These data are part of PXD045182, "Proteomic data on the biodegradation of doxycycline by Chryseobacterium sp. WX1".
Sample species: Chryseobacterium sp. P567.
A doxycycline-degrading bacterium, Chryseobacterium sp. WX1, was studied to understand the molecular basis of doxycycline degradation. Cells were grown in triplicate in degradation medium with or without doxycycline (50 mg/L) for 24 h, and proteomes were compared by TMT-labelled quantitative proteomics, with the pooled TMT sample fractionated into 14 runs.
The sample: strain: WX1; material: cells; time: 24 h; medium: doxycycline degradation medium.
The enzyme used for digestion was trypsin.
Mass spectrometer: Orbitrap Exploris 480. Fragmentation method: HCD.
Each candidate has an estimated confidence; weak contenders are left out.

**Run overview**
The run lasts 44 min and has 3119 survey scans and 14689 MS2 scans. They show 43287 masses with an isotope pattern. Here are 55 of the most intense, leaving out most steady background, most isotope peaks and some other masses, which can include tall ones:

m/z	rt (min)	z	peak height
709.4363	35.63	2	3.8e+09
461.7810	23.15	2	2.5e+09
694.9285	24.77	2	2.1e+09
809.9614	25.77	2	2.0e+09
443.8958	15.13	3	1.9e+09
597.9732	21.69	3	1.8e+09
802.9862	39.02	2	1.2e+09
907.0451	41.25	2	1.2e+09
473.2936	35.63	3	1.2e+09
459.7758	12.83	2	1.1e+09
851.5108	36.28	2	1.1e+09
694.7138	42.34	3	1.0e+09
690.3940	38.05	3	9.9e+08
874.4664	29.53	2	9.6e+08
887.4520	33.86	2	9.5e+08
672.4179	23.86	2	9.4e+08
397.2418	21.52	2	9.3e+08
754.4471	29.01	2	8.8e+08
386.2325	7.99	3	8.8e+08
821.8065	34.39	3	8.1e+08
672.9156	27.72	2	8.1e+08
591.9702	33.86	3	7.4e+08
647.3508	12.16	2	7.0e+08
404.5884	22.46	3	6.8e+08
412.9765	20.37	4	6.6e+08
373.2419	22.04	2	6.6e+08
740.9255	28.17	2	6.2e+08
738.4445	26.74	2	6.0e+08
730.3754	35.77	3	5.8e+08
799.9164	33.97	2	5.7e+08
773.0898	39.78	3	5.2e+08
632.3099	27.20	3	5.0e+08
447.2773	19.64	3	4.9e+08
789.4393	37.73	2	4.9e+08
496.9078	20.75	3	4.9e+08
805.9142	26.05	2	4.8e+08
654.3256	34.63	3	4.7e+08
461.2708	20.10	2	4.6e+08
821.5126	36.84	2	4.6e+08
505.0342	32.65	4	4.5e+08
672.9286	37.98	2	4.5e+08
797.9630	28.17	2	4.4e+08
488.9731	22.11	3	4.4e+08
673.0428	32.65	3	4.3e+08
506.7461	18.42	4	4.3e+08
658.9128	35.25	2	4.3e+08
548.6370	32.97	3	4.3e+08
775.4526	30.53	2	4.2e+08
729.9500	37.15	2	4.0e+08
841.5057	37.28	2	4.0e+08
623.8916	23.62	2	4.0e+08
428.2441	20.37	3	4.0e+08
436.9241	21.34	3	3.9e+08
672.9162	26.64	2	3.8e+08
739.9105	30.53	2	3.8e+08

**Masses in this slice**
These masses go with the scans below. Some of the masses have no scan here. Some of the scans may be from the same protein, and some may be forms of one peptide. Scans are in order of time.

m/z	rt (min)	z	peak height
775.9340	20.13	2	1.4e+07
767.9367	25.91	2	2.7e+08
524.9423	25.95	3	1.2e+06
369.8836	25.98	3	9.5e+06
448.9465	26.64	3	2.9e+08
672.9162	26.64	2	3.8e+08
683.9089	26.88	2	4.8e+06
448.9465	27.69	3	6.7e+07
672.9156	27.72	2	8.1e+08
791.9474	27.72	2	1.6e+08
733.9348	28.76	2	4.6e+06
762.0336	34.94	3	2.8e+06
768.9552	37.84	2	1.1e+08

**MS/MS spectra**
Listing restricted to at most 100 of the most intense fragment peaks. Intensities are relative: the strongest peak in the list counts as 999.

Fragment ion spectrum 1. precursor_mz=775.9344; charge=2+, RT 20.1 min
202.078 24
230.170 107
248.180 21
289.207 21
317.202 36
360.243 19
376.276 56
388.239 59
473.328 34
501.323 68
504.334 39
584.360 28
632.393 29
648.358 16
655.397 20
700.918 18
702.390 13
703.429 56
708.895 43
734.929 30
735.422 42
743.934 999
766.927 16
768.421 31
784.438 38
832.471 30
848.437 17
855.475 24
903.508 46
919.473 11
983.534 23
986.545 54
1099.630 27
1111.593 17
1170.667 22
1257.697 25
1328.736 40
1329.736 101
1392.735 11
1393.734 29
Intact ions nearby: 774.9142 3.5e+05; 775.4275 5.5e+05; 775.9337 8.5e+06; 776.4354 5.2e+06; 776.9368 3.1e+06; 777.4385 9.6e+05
Assigned peaks: [(376.276, "y1"), (504.334, "y2"), (632.393, "y3"), (703.429, "y4"), (832.471, "y5"), (903.508, "y6"), (317.202, "b1"), (388.239, "b2"), (501.323, "b3"), (648.358, "b4"), (848.437, "b6"), (919.473, "b7"), (986.545, "y7-64"), (1099.630, "y8-64"), (1170.667, "y9-64"), (584.360, "b4-64"), (655.397, "b5-64"), (784.438, "b6-64"), (855.475, "b7-64"), (983.534, "b8-64"), (1111.593, "b9-64"), (289.207, "a1"), (360.243, "a2"), (473.328, "a3"), (743.934, "precursor-64^2"), (766.927, "precursor-18^2"), (230.170, "cleaved tag")]
Assignment: [TMT6plex]-SALM[Oxidation]AEAQQK[TMT6plex] - 99%
Protein: Tetratricopeptide repeat protein (EU348_01945, A0A411DI06, Chryseobacterium indologenes)

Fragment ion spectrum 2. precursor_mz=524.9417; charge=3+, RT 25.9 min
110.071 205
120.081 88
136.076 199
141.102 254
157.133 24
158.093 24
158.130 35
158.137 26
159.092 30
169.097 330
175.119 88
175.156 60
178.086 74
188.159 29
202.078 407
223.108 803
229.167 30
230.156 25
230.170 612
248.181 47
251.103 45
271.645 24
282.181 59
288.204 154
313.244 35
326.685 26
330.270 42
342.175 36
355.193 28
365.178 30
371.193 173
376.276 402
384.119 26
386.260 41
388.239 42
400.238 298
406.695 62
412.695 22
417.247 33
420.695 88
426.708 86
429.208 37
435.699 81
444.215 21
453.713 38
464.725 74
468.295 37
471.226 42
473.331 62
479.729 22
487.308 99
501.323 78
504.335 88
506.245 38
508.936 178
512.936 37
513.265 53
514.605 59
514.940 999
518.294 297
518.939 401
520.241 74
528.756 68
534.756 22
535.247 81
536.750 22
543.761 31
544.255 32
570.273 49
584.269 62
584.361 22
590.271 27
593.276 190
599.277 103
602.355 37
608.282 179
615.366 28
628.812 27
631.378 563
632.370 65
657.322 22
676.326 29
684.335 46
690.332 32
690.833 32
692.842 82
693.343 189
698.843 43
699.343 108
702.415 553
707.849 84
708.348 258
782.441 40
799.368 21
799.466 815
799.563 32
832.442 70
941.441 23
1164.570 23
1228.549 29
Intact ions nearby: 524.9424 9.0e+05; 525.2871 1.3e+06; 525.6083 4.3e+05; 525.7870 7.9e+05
Assigned peaks: none
Assignment: none found

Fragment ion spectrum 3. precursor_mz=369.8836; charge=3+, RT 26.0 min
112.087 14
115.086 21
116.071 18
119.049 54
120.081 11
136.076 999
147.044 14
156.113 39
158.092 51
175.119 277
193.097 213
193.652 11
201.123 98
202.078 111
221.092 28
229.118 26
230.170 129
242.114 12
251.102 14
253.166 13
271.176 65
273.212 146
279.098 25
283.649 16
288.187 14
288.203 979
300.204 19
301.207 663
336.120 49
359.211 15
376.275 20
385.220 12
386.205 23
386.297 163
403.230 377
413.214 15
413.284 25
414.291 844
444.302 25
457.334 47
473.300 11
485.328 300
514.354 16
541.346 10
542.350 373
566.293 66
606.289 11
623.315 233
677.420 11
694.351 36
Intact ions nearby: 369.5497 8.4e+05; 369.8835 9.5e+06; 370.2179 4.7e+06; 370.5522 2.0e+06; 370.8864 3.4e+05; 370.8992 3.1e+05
Assigned peaks: [(175.119, "y1"), (288.203, "y2"), (403.230, "y3"), (566.293, "y4"), (283.649, "y4^2"), (623.315, "y5"), (694.351, "y6"), (301.207, "b1"), (414.291, "b2"), (485.328, "b3"), (542.350, "b4"), (158.092, "y1-17"), (271.176, "y2-17"), (385.220, "y3-18"), (386.205, "y3-17"), (606.289, "y5-17"), (273.212, "a1"), (386.297, "a2"), (457.334, "a3"), (514.354, "a4"), (193.097, "internal-GY-28"), (201.123, "internal-DI-28"), (221.092, "internal-GY"), (229.118, "internal-DI"), (251.102, "internal-YD-28"), (279.098, "internal-YD"), (336.120, "internal-GYD"), (112.087, "immonium R-17"), (136.076, "immonium Y"), (230.170, "cleaved tag")]
Assignment: [TMT6plex]-ALAGYDIR - 99%
Protein: Tetratricopeptide repeat protein (EU348_01945, A0A411DI06, Chryseobacterium indologenes)

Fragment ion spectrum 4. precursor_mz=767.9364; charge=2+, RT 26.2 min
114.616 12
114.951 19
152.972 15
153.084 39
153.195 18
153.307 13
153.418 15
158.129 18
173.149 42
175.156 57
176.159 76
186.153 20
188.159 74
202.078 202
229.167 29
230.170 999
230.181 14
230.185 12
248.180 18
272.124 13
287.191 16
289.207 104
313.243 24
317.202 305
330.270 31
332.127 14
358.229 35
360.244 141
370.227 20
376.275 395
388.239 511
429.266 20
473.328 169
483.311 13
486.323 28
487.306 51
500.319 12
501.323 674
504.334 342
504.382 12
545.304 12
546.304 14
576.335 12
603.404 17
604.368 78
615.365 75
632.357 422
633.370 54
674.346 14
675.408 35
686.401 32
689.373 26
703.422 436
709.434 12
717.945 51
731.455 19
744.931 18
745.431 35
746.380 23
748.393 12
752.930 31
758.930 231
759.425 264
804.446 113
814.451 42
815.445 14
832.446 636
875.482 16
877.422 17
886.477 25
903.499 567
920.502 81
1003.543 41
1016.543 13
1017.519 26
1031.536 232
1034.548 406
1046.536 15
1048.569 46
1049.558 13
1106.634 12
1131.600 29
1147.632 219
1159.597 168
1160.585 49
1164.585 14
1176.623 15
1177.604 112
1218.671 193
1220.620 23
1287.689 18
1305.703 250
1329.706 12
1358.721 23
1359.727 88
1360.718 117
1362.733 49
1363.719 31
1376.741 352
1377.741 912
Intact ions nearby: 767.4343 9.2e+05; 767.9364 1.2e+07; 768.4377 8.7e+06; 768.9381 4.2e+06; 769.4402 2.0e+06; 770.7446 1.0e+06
Compared with scan 1, this peptide measures about 16.00 Da lighter. Shared peaks include that scan's b1, b2, b3, y1 and y2. Shifted by that mass: scan 1's b4 to 632.357, b6 to 832.446.
Assigned peaks: [(376.275, "y1"), (504.334, "y2"), (1034.548, "y7"), (1147.632, "y8"), (1218.671, "y9"), (317.202, "b1"), (388.239, "b2"), (501.323, "b3"), (632.357, "b4"), (832.446, "b6"), (1031.536, "b8"), (1159.597, "b9"), (486.323, "y2-18"), (487.306, "y2-17"), (615.365, "y3-17"), (686.401, "y4-17"), (815.445, "y5-17"), (886.477, "y6-17"), (1016.543, "y7-18"), (1017.519, "y7-17"), (370.227, "b2-18"), (483.311, "b3-18"), (289.207, "a1"), (360.244, "a2"), (473.328, "a3"), (604.368, "a4"), (804.446, "a6"), (1003.543, "a8"), (1131.600, "a9"), (758.930, "precursor-18^2"), (759.425, "precursor-17^2"), (272.124, "internal-AEA"), (332.127, "internal-MAE"), (230.170, "cleaved tag")]
Assignment: [TMT6plex]-SALMAEAQQK[TMT6plex] - 99%
Protein: Tetratricopeptide repeat protein (EU348_01945, A0A411DI06, Chryseobacterium indologenes)

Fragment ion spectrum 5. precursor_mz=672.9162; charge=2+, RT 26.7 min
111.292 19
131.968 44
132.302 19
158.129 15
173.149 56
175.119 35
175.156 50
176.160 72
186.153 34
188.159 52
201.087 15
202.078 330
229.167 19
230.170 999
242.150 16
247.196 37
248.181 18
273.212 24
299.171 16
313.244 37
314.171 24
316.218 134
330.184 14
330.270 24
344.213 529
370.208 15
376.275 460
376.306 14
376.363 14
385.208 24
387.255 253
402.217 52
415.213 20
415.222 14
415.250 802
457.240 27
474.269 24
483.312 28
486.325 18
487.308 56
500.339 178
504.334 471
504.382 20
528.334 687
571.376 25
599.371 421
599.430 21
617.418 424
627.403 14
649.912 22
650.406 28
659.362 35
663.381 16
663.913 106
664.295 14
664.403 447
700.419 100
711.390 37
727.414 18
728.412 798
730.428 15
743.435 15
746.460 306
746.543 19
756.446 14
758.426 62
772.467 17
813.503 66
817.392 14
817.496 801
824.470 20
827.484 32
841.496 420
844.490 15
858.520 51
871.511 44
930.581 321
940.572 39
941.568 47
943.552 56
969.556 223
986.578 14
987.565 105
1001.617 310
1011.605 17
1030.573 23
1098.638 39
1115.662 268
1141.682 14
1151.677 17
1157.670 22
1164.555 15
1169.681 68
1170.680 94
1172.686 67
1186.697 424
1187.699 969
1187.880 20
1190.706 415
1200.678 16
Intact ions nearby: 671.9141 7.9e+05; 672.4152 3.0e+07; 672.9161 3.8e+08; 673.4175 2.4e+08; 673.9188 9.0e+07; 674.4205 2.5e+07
Assigned peaks: [(376.275, "y1"), (504.334, "y2"), (617.418, "y3"), (746.460, "y4"), (817.496, "y5"), (930.581, "y6"), (1001.617, "y7"), (344.213, "b1"), (415.250, "b2"), (528.334, "b3"), (599.371, "b4"), (728.412, "b5"), (841.496, "b6"), (969.556, "b7"), (486.325, "y2-18"), (487.308, "y2-17"), (711.390, "b5-17"), (824.470, "b6-17"), (316.218, "a1"), (387.255, "a2"), (500.339, "a3"), (571.376, "a4"), (700.419, "a5"), (813.503, "a6"), (663.913, "precursor-18^2"), (664.403, "precursor-17^2"), (201.087, "internal-AE"), (242.150, "internal-IQ"), (314.171, "internal-IAE"), (385.208, "internal-AIAE"), (230.170, "cleaved tag")]
Assignment: [TMT6plex]-NAIAEIQK[TMT6plex] - 99%
Protein: a variant or close relative of Tetratricopeptide repeat protein (EU348_01945, A0A411DI06, Chryseobacterium indologenes)

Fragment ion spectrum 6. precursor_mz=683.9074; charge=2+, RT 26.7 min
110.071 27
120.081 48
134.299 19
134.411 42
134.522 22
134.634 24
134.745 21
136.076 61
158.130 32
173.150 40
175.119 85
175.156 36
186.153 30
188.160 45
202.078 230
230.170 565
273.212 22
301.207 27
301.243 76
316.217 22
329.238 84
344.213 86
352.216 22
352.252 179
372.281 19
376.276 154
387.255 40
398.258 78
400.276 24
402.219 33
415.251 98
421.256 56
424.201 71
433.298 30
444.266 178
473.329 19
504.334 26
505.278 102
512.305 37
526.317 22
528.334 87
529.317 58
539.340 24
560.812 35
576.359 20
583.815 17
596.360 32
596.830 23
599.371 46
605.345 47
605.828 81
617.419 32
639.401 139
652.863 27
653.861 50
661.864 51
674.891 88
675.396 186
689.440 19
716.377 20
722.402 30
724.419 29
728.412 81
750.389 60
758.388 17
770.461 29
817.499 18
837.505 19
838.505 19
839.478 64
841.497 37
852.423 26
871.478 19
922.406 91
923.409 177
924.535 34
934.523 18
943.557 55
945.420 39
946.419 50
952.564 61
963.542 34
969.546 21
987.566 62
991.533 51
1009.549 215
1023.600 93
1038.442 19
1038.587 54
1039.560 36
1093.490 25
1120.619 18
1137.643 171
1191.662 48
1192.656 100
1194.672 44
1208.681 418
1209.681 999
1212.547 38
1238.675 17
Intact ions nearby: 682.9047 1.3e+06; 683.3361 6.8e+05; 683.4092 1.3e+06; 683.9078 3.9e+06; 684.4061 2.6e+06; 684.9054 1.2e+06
Compared with scan 5, the neutral mass is about 21.98 Da heavier. Recurring here: scan 5's b1, b2, b3, b4, y1, y2 and y3. Shifted by that mass: that scan's b5 to 750.389, b7 to 991.533, y5 to 839.478, y6 to 952.564, y7 to 1023.600.
Assigned peaks: [(376.276, "y1"), (504.334, "y2"), (617.419, "y3"), (839.478, "y5"), (952.564, "y6"), (1023.600, "y7"), (512.305, "y7^2"), (344.213, "b1"), (415.251, "b2"), (528.334, "b3"), (599.371, "b4"), (750.389, "b5"), (991.533, "b7"), (316.217, "a1"), (387.255, "a2"), (722.402, "a5"), (963.542, "a7"), (675.396, "precursor-17^2"), (230.170, "cleaved tag")]
Assignment: [TMT6plex]-NAIAEIQK[TMT6plex] with a sodium ion in place of a proton (+21.982 Da); the site is not settled - 90%
Protein: a variant or close relative of Tetratricopeptide repeat protein (EU348_01945, A0A411DI06, Chryseobacterium indologenes)

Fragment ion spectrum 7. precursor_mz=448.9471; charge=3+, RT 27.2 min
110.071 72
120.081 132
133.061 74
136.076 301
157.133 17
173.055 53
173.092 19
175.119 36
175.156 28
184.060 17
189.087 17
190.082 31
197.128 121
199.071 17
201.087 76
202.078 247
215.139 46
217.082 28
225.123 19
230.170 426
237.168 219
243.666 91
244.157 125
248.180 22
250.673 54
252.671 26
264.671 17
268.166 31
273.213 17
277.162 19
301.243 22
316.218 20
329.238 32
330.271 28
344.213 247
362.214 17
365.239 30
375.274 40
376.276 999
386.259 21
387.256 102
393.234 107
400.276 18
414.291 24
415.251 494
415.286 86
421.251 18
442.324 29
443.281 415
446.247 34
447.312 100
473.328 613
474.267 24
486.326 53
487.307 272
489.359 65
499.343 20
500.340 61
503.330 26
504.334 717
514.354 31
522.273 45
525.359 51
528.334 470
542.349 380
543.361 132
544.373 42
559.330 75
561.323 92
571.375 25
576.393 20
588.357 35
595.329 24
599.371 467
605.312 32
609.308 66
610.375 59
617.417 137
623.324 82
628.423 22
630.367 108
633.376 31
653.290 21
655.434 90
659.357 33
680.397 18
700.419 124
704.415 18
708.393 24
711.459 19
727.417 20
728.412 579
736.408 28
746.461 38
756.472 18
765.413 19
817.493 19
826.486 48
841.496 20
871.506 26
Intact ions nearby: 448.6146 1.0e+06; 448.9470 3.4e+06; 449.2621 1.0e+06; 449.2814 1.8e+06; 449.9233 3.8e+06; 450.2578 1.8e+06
The same neutral mass as scan 5, in a different charge state. Recurring here: scan 5's b4, b5, b6, y1, y2, y3, y4 and y5.
Assigned peaks: [(376.276, "y1"), (504.334, "y2"), (252.671, "y2^2"), (617.417, "y3"), (746.461, "y4"), (817.493, "y5"), (344.213, "b1"), (415.251, "b2"), (528.334, "b3"), (599.371, "b4"), (728.412, "b5"), (841.496, "b6"), (486.326, "y2-18"), (487.307, "y2-17"), (244.157, "y2-17^2"), (316.218, "a1"), (387.256, "a2"), (500.340, "a3"), (571.375, "a4"), (700.419, "a5"), (173.092, "internal-AE-28"), (201.087, "internal-AE"), (230.170, "cleaved tag")]
Assignment: [TMT6plex]-NAIAEIQK[TMT6plex] - 99%
Protein: a variant or close relative of Tetratricopeptide repeat protein (EU348_01945, A0A411DI06, Chryseobacterium indologenes)

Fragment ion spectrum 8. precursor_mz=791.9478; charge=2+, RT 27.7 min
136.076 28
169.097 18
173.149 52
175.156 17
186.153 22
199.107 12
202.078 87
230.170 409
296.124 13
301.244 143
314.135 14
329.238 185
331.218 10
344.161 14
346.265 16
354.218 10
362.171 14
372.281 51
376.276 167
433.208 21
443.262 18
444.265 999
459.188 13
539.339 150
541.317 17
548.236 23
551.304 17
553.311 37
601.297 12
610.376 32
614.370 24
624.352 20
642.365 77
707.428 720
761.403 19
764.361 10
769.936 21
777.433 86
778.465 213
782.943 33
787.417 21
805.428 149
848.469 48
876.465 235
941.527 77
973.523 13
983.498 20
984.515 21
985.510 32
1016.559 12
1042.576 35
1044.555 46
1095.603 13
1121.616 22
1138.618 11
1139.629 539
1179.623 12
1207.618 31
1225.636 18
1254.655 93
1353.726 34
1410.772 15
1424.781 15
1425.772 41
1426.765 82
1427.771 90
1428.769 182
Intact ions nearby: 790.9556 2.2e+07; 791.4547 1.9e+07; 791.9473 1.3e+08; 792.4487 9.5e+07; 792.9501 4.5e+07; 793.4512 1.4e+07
Assigned peaks: [(376.276, "y1"), (539.339, "y2"), (610.376, "y3"), (707.428, "y4"), (778.465, "y5"), (941.527, "y6"), (1042.576, "y7"), (1139.629, "y8"), (1254.655, "y9"), (329.238, "b1"), (444.265, "b2"), (541.317, "b3"), (642.365, "b4"), (805.428, "b5"), (876.465, "b6"), (973.523, "b7"), (1044.555, "b8"), (1207.618, "b9"), (1121.616, "y8-18"), (624.352, "b4-18"), (787.417, "b5-18"), (301.244, "a1"), (614.370, "a4"), (777.433, "a5"), (848.469, "a6"), (1016.559, "a8"), (1179.623, "a9"), (782.943, "precursor-18^2"), (169.097, "internal-AP"), (199.107, "internal-PT"), (296.124, "internal-DPT-18"), (314.135, "internal-DPT"), (344.161, "internal-PTY-18"), (362.171, "internal-PTY"), (433.208, "internal-PTYA"), (601.297, "internal-PTYAPA"), (136.076, "immonium Y"), (230.170, "cleaved tag")]
Assignment: [TMT6plex]-VDPTYAPAYK[TMT6plex] - 99%
Protein: Tetratricopeptide repeat protein (EU348_01945, A0A411DI06, Chryseobacterium indologenes)

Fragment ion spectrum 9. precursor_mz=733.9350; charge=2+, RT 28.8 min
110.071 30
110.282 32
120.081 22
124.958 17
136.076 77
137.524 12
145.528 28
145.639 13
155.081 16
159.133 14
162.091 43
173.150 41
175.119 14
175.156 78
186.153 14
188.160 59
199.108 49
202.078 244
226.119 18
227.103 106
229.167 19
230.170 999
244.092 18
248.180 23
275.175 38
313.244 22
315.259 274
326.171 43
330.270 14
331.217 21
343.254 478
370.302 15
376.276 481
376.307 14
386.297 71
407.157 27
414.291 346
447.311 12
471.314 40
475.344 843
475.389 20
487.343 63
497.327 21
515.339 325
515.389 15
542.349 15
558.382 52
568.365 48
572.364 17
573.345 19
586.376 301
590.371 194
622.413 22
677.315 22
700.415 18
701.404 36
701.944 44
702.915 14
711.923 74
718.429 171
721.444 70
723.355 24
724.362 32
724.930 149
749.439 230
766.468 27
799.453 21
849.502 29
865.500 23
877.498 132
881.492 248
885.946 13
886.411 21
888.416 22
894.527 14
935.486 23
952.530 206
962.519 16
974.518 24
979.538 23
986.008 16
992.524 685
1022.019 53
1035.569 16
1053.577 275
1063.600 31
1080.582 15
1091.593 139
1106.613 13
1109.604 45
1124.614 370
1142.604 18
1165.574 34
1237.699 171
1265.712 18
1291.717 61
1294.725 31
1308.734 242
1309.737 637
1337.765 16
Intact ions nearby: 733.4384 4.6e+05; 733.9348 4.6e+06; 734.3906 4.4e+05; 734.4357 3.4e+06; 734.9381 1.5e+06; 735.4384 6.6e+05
Assigned peaks: [(376.276, "y1"), (475.344, "y2"), (590.371, "y3"), (718.429, "y4"), (881.492, "y5"), (952.530, "y6"), (1053.577, "y7"), (1124.614, "y8"), (343.254, "b1"), (414.291, "b2"), (515.339, "b3"), (586.376, "b4"), (749.439, "b5"), (877.498, "b6"), (992.524, "b7"), (1091.593, "b8"), (572.364, "y3-18"), (573.345, "y3-17"), (700.415, "y4-18"), (701.404, "y4-17"), (1035.569, "y7-18"), (1106.613, "y8-18"), (497.327, "b3-18"), (568.365, "b4-18"), (974.518, "b7-18"), (315.259, "a1"), (386.297, "a2"), (487.343, "a3"), (558.382, "a4"), (721.444, "a5"), (849.502, "a6"), (1063.600, "a8"), (724.930, "precursor-18^2"), (244.092, "internal-QD"), (407.157, "internal-YQD"), (136.076, "immonium Y"), (230.170, "cleaved tag")]
Assignment: [TMT6plex]-LATAYQDVK[TMT6plex] - 99%
Protein: Tetratricopeptide repeat protein (EU348_01945, A0A411DI06, Chryseobacterium indologenes)

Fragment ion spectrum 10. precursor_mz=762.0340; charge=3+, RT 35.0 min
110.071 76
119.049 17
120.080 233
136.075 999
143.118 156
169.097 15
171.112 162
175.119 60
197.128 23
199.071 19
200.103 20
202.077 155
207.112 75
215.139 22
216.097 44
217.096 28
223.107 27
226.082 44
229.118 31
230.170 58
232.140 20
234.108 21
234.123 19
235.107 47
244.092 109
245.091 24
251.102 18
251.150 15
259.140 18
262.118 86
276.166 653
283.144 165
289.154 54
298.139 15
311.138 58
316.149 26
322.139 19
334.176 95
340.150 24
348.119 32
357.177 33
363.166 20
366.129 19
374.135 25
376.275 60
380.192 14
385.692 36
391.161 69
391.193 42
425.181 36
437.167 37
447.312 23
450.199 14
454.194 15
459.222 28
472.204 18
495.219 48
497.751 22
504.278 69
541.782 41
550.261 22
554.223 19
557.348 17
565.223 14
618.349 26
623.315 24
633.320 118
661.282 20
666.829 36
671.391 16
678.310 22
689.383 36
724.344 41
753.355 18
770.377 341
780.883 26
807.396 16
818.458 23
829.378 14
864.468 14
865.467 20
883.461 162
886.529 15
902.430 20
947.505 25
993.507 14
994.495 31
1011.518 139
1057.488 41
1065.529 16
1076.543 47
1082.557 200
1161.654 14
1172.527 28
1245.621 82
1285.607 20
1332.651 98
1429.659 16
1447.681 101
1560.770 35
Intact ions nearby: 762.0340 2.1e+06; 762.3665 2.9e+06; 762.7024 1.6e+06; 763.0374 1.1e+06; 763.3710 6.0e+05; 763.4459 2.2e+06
Assigned peaks: [(175.119, "y1"), (276.166, "y2"), (391.193, "y3"), (504.278, "y4"), (633.320, "y5"), (770.377, "y6"), (385.692, "y6^2"), (883.461, "y7"), (1011.518, "y8"), (1082.557, "y9"), (541.782, "y9^2"), (1245.621, "y10"), (623.315, "y10^2"), (1332.651, "y11"), (666.829, "y11^2"), (1447.681, "y12"), (1560.770, "y13"), (780.883, "y13^2"), (902.430, "y15^2"), (1057.488, "y17^2"), (171.112, "b2"), (334.176, "b3"), (259.140, "y2-17"), (753.355, "y6-17"), (993.507, "y8-18"), (994.495, "y8-17"), (497.751, "y8-17^2"), (1065.529, "y9-17"), (1429.659, "y12-18"), (143.118, "a2"), (200.103, "internal-AQ"), (207.112, "internal-AY-28"), (216.097, "internal-NE-28"), (223.107, "internal-SY-28"), (226.082, "internal-NE-18"), (229.118, "internal-LD"), (234.123, "internal-FN-28"), (235.107, "internal-AY"), (244.092, "internal-NE"), (251.102, "internal-SY"), (251.150, "internal-IH"), (262.118, "internal-FN"), (283.144, "internal-YF-28"), (298.139, "internal-LDS-18"), (311.138, "internal-YF"), (316.149, "internal-LDS"), (322.139, "internal-SYA"), (348.119, "internal-DSY-18"), (357.177, "internal-NEL"), (363.166, "internal-YAQ"), (366.129, "internal-DSY"), (380.192, "internal-IHE"), (391.161, "internal-FNE"), (425.181, "internal-YFN"), (437.167, "internal-DSYA"), (450.199, "internal-SYAQ"), (472.204, "internal-NELD"), (495.219, "internal-HELD"), (554.223, "internal-YFNE"), (110.071, "immonium H"), (120.080, "immonium F"), (136.075, "immonium Y")]
Assignment: VAYFNELDSYAQIHELDTR - 99%
Protein: UDP-glucose 6-dehydrogenase (EU348_16745, A0A411DQY8, Chryseobacterium indologenes)

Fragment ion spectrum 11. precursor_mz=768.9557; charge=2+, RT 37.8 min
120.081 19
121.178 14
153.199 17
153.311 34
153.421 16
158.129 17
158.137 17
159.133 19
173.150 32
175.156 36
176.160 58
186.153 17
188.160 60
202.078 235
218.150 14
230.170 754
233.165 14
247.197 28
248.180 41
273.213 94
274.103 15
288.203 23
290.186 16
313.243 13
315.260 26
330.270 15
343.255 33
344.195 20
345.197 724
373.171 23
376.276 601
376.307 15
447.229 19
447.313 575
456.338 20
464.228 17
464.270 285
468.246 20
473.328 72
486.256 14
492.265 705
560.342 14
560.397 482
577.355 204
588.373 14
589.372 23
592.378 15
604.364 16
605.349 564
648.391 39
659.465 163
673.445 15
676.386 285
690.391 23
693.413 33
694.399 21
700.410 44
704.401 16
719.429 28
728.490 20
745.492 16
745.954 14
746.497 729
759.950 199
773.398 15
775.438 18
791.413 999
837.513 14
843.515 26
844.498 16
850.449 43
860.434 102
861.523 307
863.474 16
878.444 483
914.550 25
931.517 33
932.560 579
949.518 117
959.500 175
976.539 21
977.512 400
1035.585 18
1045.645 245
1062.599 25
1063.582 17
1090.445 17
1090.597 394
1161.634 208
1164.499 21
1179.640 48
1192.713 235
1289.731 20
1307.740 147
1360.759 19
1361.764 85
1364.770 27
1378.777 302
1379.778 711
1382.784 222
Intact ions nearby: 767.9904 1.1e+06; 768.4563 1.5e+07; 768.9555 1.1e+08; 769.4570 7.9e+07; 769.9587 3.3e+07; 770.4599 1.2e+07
Assigned peaks: [(376.276, "y1"), (447.313, "y2"), (560.397, "y3"), (659.465, "y4"), (746.497, "y5"), (861.523, "y6"), (932.560, "y7"), (1045.645, "y8"), (1192.713, "y9"), (345.197, "b1"), (492.265, "b2"), (605.349, "b3"), (676.386, "b4"), (791.413, "b5"), (878.444, "b6"), (977.512, "b7"), (1090.597, "b8"), (1161.634, "b9"), (728.490, "y5-18"), (843.515, "y6-18"), (844.498, "y6-17"), (914.550, "y7-18"), (773.398, "b5-18"), (860.434, "b6-18"), (959.500, "b7-18"), (464.270, "a2"), (577.355, "a3"), (648.391, "a4"), (850.449, "a6"), (949.518, "a7"), (1062.599, "a8"), (759.950, "precursor-18^2"), (274.103, "internal-ADS"), (373.171, "internal-ADSV"), (120.081, "immonium F"), (230.170, "cleaved tag")]
Assignment: [TMT6plex]-DFIADSVLAK[TMT6plex] - 99%
Protein: UDP-glucose 6-dehydrogenase (EU348_16745, A0A411DQY8, Chryseobacterium indologenes)

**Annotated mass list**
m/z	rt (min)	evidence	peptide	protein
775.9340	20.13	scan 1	[TMT6plex]-SALM[Oxidation]AEAQQK[TMT6plex]	Tetratricopeptide repeat protein (A0A411DI06)
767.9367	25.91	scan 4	[TMT6plex]-SALMAEAQQK[TMT6plex]	Tetratricopeptide repeat protein (A0A411DI06)
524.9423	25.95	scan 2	no label	-
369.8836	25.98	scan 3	[TMT6plex]-ALAGYDIR	Tetratricopeptide repeat protein (A0A411DI06)
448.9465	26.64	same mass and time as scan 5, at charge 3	[TMT6plex]-NAIAEIQK[TMT6plex]	a variant or close relative of Tetratricopeptide repeat protein (A0A411DI06)
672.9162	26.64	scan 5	[TMT6plex]-NAIAEIQK[TMT6plex]	a variant or close relative of Tetratricopeptide repeat protein (A0A411DI06)
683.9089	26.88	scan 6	[TMT6plex]-NAIAEIQK[TMT6plex] with a sodium ion in place of a proton (+21.982 Da); the site is not settled	a variant or close relative of Tetratricopeptide repeat protein (A0A411DI06)
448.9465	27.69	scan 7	[TMT6plex]-NAIAEIQK[TMT6plex]	a variant or close relative of Tetratricopeptide repeat protein (A0A411DI06)
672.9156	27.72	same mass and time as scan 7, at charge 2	[TMT6plex]-NAIAEIQK[TMT6plex]	a variant or close relative of Tetratricopeptide repeat protein (A0A411DI06)
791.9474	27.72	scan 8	[TMT6plex]-VDPTYAPAYK[TMT6plex]	Tetratricopeptide repeat protein (A0A411DI06)
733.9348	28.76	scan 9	[TMT6plex]-LATAYQDVK[TMT6plex]	Tetratricopeptide repeat protein (A0A411DI06)
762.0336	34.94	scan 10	VAYFNELDSYAQIHELDTR	UDP-glucose 6-dehydrogenase (A0A411DQY8)
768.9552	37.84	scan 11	[TMT6plex]-DFIADSVLAK[TMT6plex]	UDP-glucose 6-dehydrogenase (A0A411DQY8)

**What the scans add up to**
- Scans 1, 3, 4, 5, 6, 7, 8 and 9: 5 peptides of Tetratricopeptide repeat protein (EU348_01945, A0A411DI06, Chryseobacterium indologenes) or of its close relatives.
- Scans 10 and 11: 2 peptides of UDP-glucose 6-dehydrogenase (EU348_16745, A0A411DQY8, Chryseobacterium indologenes). These scans cover residues 208-226 and 285-294 of its 388 residues.